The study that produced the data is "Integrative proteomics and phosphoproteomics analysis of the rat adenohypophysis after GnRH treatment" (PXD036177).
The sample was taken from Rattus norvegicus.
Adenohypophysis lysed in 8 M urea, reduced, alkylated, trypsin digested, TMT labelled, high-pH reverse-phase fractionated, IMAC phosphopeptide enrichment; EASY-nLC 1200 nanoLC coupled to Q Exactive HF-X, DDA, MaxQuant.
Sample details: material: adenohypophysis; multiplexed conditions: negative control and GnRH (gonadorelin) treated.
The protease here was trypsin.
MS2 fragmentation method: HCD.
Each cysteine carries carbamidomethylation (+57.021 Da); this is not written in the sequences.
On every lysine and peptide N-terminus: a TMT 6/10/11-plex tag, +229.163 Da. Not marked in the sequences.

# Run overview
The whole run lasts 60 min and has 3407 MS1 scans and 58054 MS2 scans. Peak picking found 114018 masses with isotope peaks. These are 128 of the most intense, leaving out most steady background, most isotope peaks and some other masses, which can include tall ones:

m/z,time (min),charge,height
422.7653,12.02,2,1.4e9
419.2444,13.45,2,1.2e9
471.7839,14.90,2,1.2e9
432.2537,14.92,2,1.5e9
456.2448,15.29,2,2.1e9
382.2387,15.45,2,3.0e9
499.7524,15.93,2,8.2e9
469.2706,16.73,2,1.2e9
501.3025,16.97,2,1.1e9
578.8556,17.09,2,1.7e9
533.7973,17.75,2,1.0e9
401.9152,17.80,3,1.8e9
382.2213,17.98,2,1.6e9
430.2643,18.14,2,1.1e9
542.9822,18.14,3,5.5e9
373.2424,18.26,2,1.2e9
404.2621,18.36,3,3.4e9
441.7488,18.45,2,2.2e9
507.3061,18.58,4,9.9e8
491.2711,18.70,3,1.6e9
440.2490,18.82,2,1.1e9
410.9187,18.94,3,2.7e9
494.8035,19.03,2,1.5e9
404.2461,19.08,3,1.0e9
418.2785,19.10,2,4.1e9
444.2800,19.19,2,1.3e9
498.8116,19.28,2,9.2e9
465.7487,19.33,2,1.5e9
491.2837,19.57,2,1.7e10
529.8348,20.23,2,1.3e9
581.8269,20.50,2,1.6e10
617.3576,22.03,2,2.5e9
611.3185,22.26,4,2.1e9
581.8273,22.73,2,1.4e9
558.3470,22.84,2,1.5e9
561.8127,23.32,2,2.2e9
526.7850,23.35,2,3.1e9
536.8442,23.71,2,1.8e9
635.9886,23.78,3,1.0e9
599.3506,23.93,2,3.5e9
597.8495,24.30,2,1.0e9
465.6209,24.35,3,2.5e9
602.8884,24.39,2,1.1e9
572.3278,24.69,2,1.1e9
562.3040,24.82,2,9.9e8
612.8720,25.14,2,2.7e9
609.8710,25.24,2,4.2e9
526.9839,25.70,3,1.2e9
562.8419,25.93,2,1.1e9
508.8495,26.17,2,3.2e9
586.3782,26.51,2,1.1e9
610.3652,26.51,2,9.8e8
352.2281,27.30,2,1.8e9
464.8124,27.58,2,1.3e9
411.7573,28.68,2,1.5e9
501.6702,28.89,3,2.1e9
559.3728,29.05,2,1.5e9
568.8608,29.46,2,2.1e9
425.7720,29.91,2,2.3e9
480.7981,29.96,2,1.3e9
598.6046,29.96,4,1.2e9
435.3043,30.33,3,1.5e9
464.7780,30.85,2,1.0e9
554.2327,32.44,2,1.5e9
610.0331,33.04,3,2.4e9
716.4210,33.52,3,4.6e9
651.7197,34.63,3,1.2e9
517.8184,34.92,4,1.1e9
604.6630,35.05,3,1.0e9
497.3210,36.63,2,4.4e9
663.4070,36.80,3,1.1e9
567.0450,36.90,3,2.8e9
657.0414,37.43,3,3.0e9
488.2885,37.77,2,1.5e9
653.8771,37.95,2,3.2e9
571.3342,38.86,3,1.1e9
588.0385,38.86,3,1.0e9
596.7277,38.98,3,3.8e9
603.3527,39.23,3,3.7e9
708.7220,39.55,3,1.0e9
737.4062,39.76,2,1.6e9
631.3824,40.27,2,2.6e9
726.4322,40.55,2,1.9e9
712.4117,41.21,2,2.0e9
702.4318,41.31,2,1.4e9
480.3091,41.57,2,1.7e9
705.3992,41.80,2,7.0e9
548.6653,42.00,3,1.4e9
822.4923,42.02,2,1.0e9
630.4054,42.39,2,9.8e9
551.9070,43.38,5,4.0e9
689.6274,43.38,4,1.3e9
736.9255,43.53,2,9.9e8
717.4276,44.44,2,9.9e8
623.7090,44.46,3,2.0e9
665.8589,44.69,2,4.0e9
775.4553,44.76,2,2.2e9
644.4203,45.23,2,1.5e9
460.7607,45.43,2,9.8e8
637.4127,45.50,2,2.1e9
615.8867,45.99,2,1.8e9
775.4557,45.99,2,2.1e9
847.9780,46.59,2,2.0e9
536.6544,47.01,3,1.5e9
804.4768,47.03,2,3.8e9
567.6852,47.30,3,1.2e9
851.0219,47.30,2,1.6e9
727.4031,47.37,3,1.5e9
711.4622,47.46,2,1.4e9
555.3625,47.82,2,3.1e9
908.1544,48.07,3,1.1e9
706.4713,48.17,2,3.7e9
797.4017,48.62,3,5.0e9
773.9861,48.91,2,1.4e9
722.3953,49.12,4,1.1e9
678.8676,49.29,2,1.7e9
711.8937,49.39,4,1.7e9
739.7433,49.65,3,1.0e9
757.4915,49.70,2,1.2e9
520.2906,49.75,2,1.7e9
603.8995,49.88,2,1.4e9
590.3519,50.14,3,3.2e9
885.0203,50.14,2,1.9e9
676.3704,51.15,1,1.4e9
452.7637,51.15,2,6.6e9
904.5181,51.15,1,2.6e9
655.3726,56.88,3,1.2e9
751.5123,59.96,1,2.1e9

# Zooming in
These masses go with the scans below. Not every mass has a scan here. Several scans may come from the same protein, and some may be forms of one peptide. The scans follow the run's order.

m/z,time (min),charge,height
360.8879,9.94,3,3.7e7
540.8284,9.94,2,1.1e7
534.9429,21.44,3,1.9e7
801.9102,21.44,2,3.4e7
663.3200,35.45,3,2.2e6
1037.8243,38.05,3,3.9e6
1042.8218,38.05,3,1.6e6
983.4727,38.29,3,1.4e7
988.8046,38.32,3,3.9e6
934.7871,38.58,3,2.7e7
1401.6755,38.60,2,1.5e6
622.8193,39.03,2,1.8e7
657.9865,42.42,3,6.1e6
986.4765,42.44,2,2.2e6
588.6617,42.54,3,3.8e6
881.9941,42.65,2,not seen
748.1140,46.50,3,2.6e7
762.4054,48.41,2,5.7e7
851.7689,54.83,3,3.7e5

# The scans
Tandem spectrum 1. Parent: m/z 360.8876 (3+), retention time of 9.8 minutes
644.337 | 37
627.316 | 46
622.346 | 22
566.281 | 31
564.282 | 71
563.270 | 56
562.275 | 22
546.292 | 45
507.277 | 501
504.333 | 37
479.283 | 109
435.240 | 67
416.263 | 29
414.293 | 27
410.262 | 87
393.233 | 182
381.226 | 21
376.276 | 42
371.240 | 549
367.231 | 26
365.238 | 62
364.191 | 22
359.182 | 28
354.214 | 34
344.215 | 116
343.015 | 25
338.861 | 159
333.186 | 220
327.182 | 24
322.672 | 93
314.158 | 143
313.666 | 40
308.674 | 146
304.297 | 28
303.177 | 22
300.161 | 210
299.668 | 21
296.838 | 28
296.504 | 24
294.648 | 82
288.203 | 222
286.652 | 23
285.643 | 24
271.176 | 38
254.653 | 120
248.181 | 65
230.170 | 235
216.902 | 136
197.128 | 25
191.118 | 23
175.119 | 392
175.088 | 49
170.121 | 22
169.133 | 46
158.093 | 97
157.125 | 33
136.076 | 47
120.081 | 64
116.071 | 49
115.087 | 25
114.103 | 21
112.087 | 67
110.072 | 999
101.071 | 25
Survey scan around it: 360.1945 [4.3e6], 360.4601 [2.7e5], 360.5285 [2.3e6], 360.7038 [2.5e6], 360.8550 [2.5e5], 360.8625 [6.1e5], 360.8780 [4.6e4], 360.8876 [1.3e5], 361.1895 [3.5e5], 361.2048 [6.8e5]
Peak assignments: imm Q = 101.07, imm H = 110.07, imm R-17 = 112.09, y1-17 = 158.09, y1 = 175.12, whole tag = 230.17, y3 = 303.18, b1 = 367.23, b5-17^2 = 381.23, y4 = 416.26
Proposed peptides:
  HAQVIAGR [0.85]
From: Protein deacetylase HDAC6 (Hdac6, A0A8I6GM68)

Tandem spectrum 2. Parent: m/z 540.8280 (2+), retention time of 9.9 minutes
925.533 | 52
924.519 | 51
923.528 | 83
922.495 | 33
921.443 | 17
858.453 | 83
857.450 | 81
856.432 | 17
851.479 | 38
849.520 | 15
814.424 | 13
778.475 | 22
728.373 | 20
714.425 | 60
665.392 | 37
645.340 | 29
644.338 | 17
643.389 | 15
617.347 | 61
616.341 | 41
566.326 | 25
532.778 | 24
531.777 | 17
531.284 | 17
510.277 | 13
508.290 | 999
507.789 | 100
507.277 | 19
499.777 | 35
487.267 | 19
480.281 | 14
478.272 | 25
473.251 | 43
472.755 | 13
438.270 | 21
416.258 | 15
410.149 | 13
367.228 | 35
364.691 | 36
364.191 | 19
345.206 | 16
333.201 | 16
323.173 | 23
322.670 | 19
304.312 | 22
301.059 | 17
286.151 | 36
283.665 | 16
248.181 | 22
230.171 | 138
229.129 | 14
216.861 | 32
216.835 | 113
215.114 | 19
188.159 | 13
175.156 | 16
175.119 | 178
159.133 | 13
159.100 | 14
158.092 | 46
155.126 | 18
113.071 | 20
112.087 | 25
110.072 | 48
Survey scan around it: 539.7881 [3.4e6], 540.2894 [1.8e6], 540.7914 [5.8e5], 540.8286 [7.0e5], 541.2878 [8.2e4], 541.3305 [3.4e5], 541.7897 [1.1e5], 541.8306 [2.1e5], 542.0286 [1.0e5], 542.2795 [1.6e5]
The same neutral mass as scan 1, at another charge and at about the same time. The peaks in common include that scan's b1, y1 and y4.
Peak assignments: imm H = 110.07, imm R-17 = 112.09, y1-17 = 158.09, y1 = 175.12, y2-17 = 215.11, whole tag = 230.17, y3-17 = 286.15, b4^2 = 333.20, b1 = 367.23, y4 = 416.26, b2 = 438.27, b3 = 566.33, y6 = 643.39, b4 = 665.39, y7 = 714.43, b5 = 778.48, b6 = 849.52
Proposed peptides:
  HAQVIAGR [0.99]
From: Protein deacetylase HDAC6 (Hdac6, A0A8I6GM68)

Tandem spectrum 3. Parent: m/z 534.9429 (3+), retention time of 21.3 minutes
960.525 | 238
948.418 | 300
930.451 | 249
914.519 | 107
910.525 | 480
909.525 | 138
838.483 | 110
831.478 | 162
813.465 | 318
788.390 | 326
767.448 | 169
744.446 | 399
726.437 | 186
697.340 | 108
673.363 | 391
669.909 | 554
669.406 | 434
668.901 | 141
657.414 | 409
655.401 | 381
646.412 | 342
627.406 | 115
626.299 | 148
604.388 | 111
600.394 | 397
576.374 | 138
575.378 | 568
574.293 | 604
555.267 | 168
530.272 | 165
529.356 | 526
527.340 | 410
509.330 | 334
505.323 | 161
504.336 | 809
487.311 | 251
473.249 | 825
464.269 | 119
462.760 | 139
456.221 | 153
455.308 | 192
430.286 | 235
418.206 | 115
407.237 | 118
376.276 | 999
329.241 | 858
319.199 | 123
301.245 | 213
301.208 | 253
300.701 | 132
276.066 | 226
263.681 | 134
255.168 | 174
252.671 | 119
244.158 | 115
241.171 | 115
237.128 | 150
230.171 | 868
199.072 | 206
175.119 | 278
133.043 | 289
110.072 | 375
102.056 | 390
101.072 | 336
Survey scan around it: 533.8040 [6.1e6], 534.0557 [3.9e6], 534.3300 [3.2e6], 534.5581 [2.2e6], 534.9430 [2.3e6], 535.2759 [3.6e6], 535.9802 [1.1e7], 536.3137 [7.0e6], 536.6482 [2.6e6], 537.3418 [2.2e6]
Peak assignments: imm Q = 101.07, imm C(cam) = 133.04, y1 = 175.12, whole tag = 230.17, y4^2 = 237.13, a1 = 301.25, b1 = 329.24, y4-17 = 456.22, y4 = 473.25, b3-18 = 509.33, b3 = 527.34, y5 = 574.29, a4 = 627.41, b4 = 655.40, y6 = 673.36, y7 = 788.39, b6 = 930.45, y8 = 948.42
Proposed peptides:
  VPTQCDVTPNSR [0.99]
From: Lysosomal alpha-glucosidase (Gaa, Q6P7A9)

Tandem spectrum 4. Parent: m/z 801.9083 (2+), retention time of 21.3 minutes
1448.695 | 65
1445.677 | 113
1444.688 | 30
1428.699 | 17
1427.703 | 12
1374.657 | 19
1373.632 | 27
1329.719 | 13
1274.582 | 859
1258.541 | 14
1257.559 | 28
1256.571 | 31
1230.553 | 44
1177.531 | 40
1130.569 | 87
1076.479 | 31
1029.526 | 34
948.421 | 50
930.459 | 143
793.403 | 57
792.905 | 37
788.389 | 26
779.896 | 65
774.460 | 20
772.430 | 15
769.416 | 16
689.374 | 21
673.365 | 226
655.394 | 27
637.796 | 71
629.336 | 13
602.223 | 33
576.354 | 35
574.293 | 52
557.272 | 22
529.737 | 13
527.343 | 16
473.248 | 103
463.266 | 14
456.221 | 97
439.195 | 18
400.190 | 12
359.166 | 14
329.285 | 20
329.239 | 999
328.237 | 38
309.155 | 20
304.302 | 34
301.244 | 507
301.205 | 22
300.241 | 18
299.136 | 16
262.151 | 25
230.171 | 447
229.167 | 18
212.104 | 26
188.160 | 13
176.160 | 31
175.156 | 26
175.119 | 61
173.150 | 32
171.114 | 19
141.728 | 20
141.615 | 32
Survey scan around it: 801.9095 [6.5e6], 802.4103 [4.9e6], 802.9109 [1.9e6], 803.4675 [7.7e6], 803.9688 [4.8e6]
The same neutral mass as scan 3, in a different charge state and at about the same time. The peaks in common include scan 3's b4, b6, y1, y4, y5, y6, y7 and y8.
Peak assignments: y1 = 175.12, internal-PN = 212.10, whole tag = 230.17, y2 = 262.15, internal-PNS = 299.14, a1 = 301.24, b1 = 329.24, y3-17 = 359.17, y4-17 = 456.22, y4 = 473.25, b3 = 527.34, y9-18^2 = 529.74, y5-17 = 557.27, y5 = 574.29, internal-PTQCD = 602.22, y11^2 = 637.80, b4 = 655.39, y6 = 673.37, y7 = 788.39, parent-18^2 = 792.91, parent-17^2 = 793.40, b6 = 930.46, y8 = 948.42, b7 = 1029.53, y9 = 1076.48, b8 = 1130.57, y10 = 1177.53, y11-18 = 1256.57, y11-17 = 1257.56, y11 = 1274.58, b11 = 1428.70
Proposed peptides:
  VPTQCDVTPNSR [0.99]
From: Lysosomal alpha-glucosidase (Gaa, Q6P7A9)

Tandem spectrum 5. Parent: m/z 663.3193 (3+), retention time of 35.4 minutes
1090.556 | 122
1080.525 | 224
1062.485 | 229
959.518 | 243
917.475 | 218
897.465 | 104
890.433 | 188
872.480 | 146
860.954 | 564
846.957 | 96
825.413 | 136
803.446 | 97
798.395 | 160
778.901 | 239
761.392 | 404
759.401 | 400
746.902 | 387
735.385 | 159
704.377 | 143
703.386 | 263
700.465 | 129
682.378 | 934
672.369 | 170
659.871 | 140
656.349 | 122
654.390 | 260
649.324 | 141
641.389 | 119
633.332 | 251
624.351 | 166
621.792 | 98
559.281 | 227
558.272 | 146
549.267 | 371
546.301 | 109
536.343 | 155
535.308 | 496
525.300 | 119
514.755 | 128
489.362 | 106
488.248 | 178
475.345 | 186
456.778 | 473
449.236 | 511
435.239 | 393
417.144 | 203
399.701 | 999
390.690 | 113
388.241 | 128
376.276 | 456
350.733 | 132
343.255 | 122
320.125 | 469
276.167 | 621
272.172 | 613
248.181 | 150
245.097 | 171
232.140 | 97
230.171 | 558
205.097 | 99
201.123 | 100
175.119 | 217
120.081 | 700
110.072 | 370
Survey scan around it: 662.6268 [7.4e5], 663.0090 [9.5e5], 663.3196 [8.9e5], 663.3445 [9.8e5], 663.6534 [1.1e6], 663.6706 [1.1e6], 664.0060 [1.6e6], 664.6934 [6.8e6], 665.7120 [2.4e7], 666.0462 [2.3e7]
Peak assignments: imm F = 120.08, y1 = 175.12, whole tag = 230.17, y2 = 232.14, b2 = 388.24, internal-PM(ox)GD = 417.14, b3 = 535.31, y5 = 546.30, y6 = 633.33, b4 = 682.38, y7 = 704.38, y8 = 761.39, y9 = 890.43, y11 = 1062.49
Proposed peptides:
  GTFFPM(ox)GDEGASSQVGR [0.99]
From: Protein deacetylase HDAC6 (Hdac6, A0A8I6GM68)

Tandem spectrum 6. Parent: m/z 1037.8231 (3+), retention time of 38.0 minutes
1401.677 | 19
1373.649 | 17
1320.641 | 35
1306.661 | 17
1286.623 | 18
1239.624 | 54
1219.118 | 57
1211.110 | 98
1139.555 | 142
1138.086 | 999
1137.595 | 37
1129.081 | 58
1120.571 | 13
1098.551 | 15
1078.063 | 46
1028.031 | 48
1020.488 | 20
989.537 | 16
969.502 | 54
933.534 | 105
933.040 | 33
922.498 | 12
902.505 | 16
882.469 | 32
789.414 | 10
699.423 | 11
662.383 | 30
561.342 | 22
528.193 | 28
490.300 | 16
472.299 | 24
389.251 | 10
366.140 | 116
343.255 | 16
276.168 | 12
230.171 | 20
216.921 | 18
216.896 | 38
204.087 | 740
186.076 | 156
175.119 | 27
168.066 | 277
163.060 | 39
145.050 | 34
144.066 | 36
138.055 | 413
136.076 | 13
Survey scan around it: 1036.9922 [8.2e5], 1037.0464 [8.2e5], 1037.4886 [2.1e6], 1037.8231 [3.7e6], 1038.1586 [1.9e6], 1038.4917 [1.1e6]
Peak assignments: imm Y = 136.08, HexNAc fragment = 138.06, HexNAc fragment = 144.07, HexNAc-2H2O = 168.07, y1 = 175.12, HexNAc-H2O = 186.08, HexNAc = 204.09, whole tag = 230.17, y2 = 276.17, b1 = 343.26, HexHexNAc = 366.14, y3 = 389.25, b2 = 472.30, y4 = 490.30, Hex2HexNAc = 528.19, y5 = 561.34, y6 = 662.38, b4 = 699.42, y8 = 882.47, y9 = 969.50, y10 = 1098.55, Y1^2 = 1138.09, Y1+Fuc^2 = 1211.11, Y2^2 = 1239.62, y12 = 1286.62, Y3^2 = 1320.64, y13 = 1373.65, Y4^2 = 1401.68
Proposed peptides:
  LEN(HexNAc2Hex3Fuc1)LSSTESGYTATLTR at M+1 [0.90]
From: Lysosomal alpha-glucosidase (Gaa, Q6P7A9)

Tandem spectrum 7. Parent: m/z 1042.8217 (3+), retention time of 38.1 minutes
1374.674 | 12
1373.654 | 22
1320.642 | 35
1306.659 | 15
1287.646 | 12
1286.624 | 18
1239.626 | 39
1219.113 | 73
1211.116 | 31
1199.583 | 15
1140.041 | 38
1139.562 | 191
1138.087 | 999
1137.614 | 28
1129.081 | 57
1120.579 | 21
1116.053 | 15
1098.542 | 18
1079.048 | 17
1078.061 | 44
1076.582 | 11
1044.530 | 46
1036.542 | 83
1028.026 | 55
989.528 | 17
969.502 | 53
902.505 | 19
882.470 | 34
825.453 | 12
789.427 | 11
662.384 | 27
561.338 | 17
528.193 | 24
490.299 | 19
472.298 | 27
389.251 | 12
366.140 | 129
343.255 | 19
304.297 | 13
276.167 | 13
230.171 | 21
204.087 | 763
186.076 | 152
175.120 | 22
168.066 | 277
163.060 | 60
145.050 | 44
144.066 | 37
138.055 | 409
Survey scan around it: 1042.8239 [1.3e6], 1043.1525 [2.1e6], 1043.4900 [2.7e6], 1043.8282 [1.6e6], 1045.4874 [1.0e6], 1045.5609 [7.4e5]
Peak assignments: HexNAc fragment = 138.06, HexNAc fragment = 144.07, HexNAc-2H2O = 168.07, y1 = 175.12, HexNAc-H2O = 186.08, HexNAc = 204.09, whole tag = 230.17, y2 = 276.17, b1 = 343.26, HexHexNAc = 366.14, y3 = 389.25, b2 = 472.30, y4 = 490.30, Hex2HexNAc = 528.19, y5 = 561.34, y6 = 662.38, y7 = 825.45, y8 = 882.47, y9 = 969.50, Y0^2 = 1036.54, y10 = 1098.54, Y1^2 = 1138.09, y11 = 1199.58, Y2^2 = 1239.63, y12 = 1286.62, Y3^2 = 1320.64, y13 = 1373.65
Proposed peptides:
  LENLSSTESGYTATLTR carrying about 1054 Da of N-glycan of unsettled composition [0.90]
From: Lysosomal alpha-glucosidase (Gaa, Q6P7A9)

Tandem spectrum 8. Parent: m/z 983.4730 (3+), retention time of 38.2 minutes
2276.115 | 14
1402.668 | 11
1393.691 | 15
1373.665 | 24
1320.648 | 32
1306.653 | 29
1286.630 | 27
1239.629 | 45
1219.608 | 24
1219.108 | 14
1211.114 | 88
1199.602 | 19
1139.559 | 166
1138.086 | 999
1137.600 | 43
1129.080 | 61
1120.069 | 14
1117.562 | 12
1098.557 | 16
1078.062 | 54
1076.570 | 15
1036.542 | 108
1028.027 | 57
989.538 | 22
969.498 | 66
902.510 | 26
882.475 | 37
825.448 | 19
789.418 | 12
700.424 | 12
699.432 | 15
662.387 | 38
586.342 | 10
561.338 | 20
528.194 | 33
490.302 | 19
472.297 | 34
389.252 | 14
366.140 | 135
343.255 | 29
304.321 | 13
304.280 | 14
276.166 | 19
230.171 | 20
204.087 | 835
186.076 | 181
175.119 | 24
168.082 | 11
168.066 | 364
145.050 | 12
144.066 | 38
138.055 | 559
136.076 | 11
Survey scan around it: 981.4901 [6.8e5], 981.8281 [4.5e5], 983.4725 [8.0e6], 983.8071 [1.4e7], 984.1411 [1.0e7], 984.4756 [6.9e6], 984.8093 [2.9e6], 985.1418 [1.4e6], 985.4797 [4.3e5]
Peak assignments: imm Y = 136.08, HexNAc fragment = 138.06, HexNAc fragment = 144.07, HexNAc-2H2O = 168.07, y1 = 175.12, HexNAc-H2O = 186.08, HexNAc = 204.09, whole tag = 230.17, y2 = 276.17, b1 = 343.26, HexHexNAc = 366.14, y3 = 389.25, b2 = 472.30, y4 = 490.30, Hex2HexNAc = 528.19, y5 = 561.34, b3 = 586.34, y6 = 662.39, b4 = 699.43, y7 = 825.45, y8 = 882.48, y9 = 969.50, Y0^2 = 1036.54, y10 = 1098.56, Y1^2 = 1138.09, y11 = 1199.60, Y1+Fuc^2 = 1211.11, Y2^2 = 1239.63, y12 = 1286.63, Y3^2 = 1320.65, y13 = 1373.67, b11-17 = 1393.69
Proposed peptides:
  LEN(HexNAc2Hex2Fuc1)LSSTESGYTATLTR [0.90]
From: Lysosomal alpha-glucosidase (Gaa, Q6P7A9)

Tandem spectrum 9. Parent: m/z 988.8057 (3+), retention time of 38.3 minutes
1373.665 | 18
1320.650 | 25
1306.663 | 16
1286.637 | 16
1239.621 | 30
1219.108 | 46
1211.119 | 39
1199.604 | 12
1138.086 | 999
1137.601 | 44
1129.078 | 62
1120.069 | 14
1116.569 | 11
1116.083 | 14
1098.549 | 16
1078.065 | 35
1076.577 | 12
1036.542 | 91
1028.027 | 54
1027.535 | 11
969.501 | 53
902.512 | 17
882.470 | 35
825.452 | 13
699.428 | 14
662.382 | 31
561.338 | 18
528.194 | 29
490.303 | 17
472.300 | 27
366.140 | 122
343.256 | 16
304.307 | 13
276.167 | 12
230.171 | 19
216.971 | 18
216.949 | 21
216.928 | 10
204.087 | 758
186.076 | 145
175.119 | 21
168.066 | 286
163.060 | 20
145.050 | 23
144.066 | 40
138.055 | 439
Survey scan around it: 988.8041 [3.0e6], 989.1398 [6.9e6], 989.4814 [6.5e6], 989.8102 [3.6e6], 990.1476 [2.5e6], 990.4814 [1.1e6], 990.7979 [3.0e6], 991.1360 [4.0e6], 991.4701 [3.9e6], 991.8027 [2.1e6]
Peak assignments: HexNAc fragment = 138.06, HexNAc fragment = 144.07, HexNAc-2H2O = 168.07, y1 = 175.12, HexNAc-H2O = 186.08, HexNAc = 204.09, whole tag = 230.17, y2 = 276.17, b1 = 343.26, HexHexNAc = 366.14, b2 = 472.30, y4 = 490.30, Hex2HexNAc = 528.19, y5 = 561.34, y6 = 662.38, b4 = 699.43, y7 = 825.45, y8 = 882.47, y9 = 969.50, Y0^2 = 1036.54, y10 = 1098.55, Y1^2 = 1138.09, y11 = 1199.60, Y2^2 = 1239.62, y12 = 1286.64, Y3^2 = 1320.65, y13 = 1373.67
Proposed peptides:
  LENLSSTESGYTATLTR carrying about 892 Da of N-glycan of unsettled composition [0.90]
From: Lysosomal alpha-glucosidase (Gaa, Q6P7A9)

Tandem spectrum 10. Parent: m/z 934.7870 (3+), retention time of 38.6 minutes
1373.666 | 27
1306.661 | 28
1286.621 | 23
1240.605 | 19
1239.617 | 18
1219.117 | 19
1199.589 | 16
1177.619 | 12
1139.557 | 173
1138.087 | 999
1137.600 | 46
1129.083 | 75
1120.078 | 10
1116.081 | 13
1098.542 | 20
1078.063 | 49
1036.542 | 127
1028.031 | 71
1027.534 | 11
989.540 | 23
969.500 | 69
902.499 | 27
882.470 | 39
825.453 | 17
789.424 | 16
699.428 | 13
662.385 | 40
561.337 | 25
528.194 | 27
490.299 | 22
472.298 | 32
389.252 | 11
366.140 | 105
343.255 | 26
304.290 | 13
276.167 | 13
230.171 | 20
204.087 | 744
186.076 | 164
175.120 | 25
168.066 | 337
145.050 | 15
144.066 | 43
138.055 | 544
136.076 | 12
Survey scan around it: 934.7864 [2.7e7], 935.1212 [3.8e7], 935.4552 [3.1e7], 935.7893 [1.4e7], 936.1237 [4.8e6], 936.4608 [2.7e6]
Peak assignments: imm Y = 136.08, HexNAc fragment = 138.06, HexNAc fragment = 144.07, HexNAc-2H2O = 168.07, y1 = 175.12, HexNAc-H2O = 186.08, HexNAc = 204.09, whole tag = 230.17, y2 = 276.17, b1 = 343.26, HexHexNAc = 366.14, y3 = 389.25, b2 = 472.30, y4 = 490.30, Hex2HexNAc = 528.19, y5 = 561.34, y6 = 662.39, b4 = 699.43, y7 = 825.45, y8 = 882.47, y9 = 969.50, Y0^2 = 1036.54, y10 = 1098.54, Y1^2 = 1138.09, y11 = 1199.59, Y2^2 = 1239.62, y12 = 1286.62, y13 = 1373.67
Proposed peptides:
  LEN(HexNAc2Hex2)LSSTESGYTATLTR [0.90]
From: Lysosomal alpha-glucosidase (Gaa, Q6P7A9)

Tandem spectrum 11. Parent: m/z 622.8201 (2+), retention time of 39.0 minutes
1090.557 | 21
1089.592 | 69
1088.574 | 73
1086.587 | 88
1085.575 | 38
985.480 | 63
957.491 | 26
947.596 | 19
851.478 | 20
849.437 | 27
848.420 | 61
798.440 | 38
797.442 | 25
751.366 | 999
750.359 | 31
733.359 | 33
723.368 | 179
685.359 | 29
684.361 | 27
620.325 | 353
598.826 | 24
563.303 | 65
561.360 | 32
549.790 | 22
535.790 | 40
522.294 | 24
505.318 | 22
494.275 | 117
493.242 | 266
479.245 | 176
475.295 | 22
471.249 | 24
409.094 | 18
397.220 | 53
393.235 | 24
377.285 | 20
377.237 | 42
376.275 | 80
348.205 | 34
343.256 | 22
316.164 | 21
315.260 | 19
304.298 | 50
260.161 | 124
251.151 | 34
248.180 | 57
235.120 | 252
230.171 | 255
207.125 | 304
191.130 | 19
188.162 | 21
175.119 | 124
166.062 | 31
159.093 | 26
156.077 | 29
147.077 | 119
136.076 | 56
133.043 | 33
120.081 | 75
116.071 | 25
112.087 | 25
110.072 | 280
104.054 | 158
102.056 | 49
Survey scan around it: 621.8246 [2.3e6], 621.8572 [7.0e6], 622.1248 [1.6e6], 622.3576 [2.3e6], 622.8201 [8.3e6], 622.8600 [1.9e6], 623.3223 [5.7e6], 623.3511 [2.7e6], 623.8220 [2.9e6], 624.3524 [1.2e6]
Peak assignments: imm E = 102.06, imm M = 104.05, imm H = 110.07, imm F = 120.08, y1 = 147.08, internal-PH-28 = 207.13, whole tag = 230.17, internal-PH = 235.12, internal-HL = 251.15, y2 = 260.16, internal-PHL = 348.21, b1 = 377.24, y3 = 397.22, internal-MPHL = 479.25, b7^2 = 493.24, y4 = 494.28, b8^2 = 549.79, b3 = 563.30, b4 = 620.33, a5 = 723.37, b5-18 = 733.36, b5 = 751.37, b6 = 848.42, b7 = 985.48
Proposed peptides:
  FGEGMPHLQ [0.99]
From: Protein deacetylase HDAC6 (Hdac6, A0A8I6GM68)

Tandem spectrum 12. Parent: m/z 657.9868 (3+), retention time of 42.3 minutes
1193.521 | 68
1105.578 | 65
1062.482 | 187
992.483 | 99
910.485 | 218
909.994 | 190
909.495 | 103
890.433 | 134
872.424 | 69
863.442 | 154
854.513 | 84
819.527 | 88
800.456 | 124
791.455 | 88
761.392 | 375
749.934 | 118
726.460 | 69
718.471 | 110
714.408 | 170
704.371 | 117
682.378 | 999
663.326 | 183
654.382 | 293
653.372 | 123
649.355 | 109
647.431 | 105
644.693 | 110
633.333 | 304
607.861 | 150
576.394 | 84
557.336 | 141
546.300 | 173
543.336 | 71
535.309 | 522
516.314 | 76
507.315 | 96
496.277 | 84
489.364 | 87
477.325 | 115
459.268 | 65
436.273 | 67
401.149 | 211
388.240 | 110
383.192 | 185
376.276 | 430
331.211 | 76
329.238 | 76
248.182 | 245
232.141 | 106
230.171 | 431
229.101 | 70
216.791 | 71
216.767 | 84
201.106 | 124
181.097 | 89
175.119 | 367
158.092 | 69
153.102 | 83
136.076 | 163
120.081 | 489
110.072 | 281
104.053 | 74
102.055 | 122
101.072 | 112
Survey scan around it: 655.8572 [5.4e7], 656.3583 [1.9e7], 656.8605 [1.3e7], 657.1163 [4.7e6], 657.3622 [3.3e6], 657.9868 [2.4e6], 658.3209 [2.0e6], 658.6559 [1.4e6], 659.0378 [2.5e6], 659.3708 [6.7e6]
Relative to scan 5, the neutral mass is about 16.00 Da lighter. The peaks in common include scan 5's y1, y2, y5, y6, y7, y8, y9 and y11.
Peak assignments: imm Q = 101.07, imm E = 102.06, imm M = 104.05, imm F = 120.08, y1-17 = 158.09, y1 = 175.12, internal-PM-28 = 201.11, internal-PM = 229.10, whole tag = 230.17, y2 = 232.14, y3 = 331.21, b2 = 388.24, internal-PMGD = 401.15, y4 = 459.27, a3 = 507.32, b3 = 535.31, y5 = 546.30, y6 = 633.33, a4 = 654.38, b4 = 682.38, y7 = 704.37, y8 = 761.39, y9-18 = 872.42, y9 = 890.43, y11 = 1062.48, y12 = 1193.52
Proposed peptides:
  GTFFPMGDEGASSQVGR [0.99]
From: Protein deacetylase HDAC6 (Hdac6, A0A8I6GM68)

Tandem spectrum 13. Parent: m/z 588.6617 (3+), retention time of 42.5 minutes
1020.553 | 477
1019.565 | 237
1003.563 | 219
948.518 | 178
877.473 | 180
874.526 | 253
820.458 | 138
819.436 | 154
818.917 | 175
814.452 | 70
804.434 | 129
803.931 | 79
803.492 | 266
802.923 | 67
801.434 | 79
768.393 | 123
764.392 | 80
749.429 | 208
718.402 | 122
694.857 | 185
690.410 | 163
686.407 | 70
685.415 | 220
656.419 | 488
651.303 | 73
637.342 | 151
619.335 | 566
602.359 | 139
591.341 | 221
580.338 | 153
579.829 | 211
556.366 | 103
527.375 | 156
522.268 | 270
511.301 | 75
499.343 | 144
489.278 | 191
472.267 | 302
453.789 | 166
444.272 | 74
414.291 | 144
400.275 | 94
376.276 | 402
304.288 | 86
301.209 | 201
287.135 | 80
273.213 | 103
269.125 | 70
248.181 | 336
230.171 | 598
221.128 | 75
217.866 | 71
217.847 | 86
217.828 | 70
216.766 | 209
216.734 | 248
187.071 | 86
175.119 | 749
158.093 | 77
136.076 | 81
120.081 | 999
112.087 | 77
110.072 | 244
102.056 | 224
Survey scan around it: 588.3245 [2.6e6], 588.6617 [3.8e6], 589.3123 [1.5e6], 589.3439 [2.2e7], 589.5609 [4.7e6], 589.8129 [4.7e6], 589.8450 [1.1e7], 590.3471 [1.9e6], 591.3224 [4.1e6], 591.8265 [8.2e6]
Peak assignments: imm E = 102.06, imm R-17 = 112.09, imm F = 120.08, y1-17 = 158.09, y1 = 175.12, whole tag = 230.17, b2 = 400.28, y4 = 489.28, b3 = 499.34, b4 = 556.37, y5 = 602.36, b5 = 685.42, y6 = 749.43, b6 = 814.45, y7 = 820.46, y8 = 948.52
Proposed peptides:
  VAVGEEQAFLVNTR at M+2 [0.90]
From: Filamin-C (Flnc, D3ZHA0)

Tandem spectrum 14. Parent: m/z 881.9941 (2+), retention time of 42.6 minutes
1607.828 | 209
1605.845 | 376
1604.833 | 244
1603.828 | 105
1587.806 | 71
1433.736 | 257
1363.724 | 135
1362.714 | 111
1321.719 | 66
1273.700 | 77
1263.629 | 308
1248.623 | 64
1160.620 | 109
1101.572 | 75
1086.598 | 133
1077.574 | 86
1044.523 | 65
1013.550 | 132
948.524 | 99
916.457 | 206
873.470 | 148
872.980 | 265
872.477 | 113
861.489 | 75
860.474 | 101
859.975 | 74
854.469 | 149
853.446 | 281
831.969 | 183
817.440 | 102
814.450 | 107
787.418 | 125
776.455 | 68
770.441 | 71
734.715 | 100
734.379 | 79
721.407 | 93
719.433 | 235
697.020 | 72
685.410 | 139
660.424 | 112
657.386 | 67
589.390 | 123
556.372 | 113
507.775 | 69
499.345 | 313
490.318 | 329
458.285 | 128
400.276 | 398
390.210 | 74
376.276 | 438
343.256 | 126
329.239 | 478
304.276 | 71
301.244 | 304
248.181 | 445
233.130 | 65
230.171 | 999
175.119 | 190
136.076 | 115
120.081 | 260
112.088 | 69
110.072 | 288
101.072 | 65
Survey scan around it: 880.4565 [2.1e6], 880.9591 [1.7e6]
Peak assignments: imm Q = 101.07, imm R-17 = 112.09, imm F = 120.08, y1 = 175.12, whole tag = 230.17, a1 = 301.24, b1 = 329.24, y3 = 390.21, b2 = 400.28, b3 = 499.35, b4 = 556.37, b5 = 685.41, b6 = 814.45, parent-18^2 = 872.48, parent-17^2 = 872.98, y8 = 948.52, b8 = 1013.55, y9 = 1077.57, b9 = 1160.62, y11 = 1263.63, b10 = 1273.70, y12 = 1362.71, y12 13C = 1363.72, y13 = 1433.74
Proposed peptides:
  VAVGEEQAFLVNTR at M+1 [0.99]
From: Filamin-C (Flnc, D3ZHA0)

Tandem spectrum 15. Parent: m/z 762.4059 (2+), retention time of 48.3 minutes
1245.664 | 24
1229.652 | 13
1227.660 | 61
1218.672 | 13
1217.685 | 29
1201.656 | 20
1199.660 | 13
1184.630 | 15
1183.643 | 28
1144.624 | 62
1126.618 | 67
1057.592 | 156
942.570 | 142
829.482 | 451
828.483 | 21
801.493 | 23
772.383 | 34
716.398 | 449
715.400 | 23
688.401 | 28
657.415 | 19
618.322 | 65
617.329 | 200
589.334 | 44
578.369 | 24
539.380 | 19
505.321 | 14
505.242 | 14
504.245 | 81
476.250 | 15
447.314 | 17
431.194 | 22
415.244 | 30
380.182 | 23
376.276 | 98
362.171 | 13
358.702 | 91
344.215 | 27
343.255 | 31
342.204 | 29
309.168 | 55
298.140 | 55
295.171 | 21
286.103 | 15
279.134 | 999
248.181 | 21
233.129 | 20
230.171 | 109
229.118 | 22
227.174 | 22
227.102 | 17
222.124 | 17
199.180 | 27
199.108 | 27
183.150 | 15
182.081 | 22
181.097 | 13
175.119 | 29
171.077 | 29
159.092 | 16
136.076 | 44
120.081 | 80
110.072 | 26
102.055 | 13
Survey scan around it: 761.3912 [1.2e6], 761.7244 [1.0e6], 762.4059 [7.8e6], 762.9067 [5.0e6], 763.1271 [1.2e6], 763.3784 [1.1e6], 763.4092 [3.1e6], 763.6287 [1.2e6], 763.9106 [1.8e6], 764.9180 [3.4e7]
Peak assignments: imm Y = 136.08, internal-TP-18 = 181.10, y1 = 182.08, internal-TP = 199.11, internal-LI-28 = 199.18, internal-LI = 227.17, internal-ID = 229.12, whole tag = 230.17, y2 = 279.13, internal-LID = 342.20, b1 = 344.22, y3-18 = 362.17, y3 = 380.18, a2 = 476.25, b2 = 504.25, a3 = 589.33, b3 = 617.33, a4 = 688.40, b4 = 716.40, b5 = 829.48, b6 = 942.57, b7 = 1057.59, b8-18 = 1126.62, b8 = 1144.62, a9 = 1217.69, b9-18 = 1227.66, b9 = 1245.66
Proposed peptides:
  NCIVLIDSTPY [0.99]
From: Small ribosomal subunit protein eS8 (Rps8, P62243)

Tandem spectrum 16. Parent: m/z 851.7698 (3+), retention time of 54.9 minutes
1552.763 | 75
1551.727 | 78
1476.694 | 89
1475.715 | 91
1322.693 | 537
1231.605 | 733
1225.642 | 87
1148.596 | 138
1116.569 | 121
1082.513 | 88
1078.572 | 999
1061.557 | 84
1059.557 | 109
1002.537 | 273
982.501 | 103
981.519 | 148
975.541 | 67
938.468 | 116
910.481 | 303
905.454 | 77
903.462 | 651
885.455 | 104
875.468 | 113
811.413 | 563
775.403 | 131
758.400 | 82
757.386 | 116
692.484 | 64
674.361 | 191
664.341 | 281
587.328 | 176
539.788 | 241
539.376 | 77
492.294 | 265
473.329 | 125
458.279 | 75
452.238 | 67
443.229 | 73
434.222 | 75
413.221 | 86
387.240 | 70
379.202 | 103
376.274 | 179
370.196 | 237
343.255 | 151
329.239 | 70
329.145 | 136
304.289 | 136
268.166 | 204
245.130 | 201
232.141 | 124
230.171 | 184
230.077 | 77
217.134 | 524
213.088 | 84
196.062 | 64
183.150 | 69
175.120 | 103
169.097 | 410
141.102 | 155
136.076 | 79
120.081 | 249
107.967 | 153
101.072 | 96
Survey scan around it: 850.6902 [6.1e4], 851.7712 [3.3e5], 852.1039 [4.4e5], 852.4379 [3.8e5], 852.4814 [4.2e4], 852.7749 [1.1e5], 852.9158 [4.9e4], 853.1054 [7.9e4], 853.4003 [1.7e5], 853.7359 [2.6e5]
Peak assignments: imm Q = 101.07, imm F = 120.08, internal-PA-28 = 141.10, internal-PA = 169.10, y1 = 175.12, internal-DP = 213.09, internal-PF-28 = 217.13, internal-GGD = 230.08, whole tag = 230.17, y2 = 232.14, internal-PF = 245.13, internal-PAV = 268.17, internal-VGGD = 329.15, b1 = 329.24, internal-PFPA = 413.22, b2 = 458.28, y4 = 492.29, y10^2 = 539.79, b3 = 587.33, y6 = 664.34, b4 = 674.36, b5-18 = 757.39, b5 = 775.40, y7 = 811.41, a6 = 875.47, b6-18 = 885.46, b6 = 903.46, y8 = 910.48, y9 = 981.52, b7 = 1002.54, b8 = 1059.56, y10-17 = 1061.56, y10 = 1078.57, b9 = 1116.57, y11 = 1225.64, b10 = 1231.61, y12 = 1322.69, b12 = 1475.72
Proposed peptides:
  VEESTQVGGDPFPAVFGDFLGR [0.99]
From: Filamin-C (Flnc, D3ZHA0)

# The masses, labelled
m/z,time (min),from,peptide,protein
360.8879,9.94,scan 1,HAQVIAGR,Hdac6
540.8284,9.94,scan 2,HAQVIAGR,Hdac6
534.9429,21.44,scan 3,VPTQCDVTPNSR,Gaa
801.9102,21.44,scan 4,VPTQCDVTPNSR,Gaa
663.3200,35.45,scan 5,GTFFPM(ox)GDEGASSQVGR,Hdac6
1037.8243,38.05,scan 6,LEN(HexNAc2Hex3Fuc1)LSSTESGYTATLTR at M+1,Gaa
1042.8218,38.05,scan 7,LENLSSTESGYTATLTR carrying about 1054 Da of N-glycan of unsettled composition,Gaa
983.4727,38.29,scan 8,LEN(HexNAc2Hex2Fuc1)LSSTESGYTATLTR,Gaa
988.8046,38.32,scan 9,LENLSSTESGYTATLTR plus an N-glycan near 892 Da; its composition is open,Gaa
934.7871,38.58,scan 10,LEN(HexNAc2Hex2)LSSTESGYTATLTR,Gaa
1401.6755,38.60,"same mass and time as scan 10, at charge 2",LEN(HexNAc2Hex2)LSSTESGYTATLTR,Gaa
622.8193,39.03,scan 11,FGEGMPHLQ,Hdac6
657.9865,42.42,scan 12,GTFFPMGDEGASSQVGR,Hdac6
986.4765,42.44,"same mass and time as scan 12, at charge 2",GTFFPMGDEGASSQVGR,Hdac6
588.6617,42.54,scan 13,VAVGEEQAFLVNTR at M+2,Flnc
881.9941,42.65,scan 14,VAVGEEQAFLVNTR at M+1,Flnc
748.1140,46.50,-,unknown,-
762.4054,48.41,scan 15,NCIVLIDSTPY,Rps8
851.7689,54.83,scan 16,VEESTQVGGDPFPAVFGDFLGR,Flnc

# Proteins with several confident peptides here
- Scans 1, 2, 5, 11 and 12: 3 peptides of Protein deacetylase HDAC6 (Hdac6, A0A8I6GM68). These scans cover residues 662-669, 707-723 and 1175-1183 of its 1183 residues.
- Scans 3, 4, 6, 7, 8, 9 and 10: 2 peptides of Lysosomal alpha-glucosidase (Gaa, Q6P7A9). These scans cover residues 78-89 and 138-154 of its 953 residues.
- Scans 13, 14 and 16: 2 peptides of Filamin-C (Flnc, D3ZHA0). These scans cover residues 979-992 and 2208-2229 of its 2726 residues.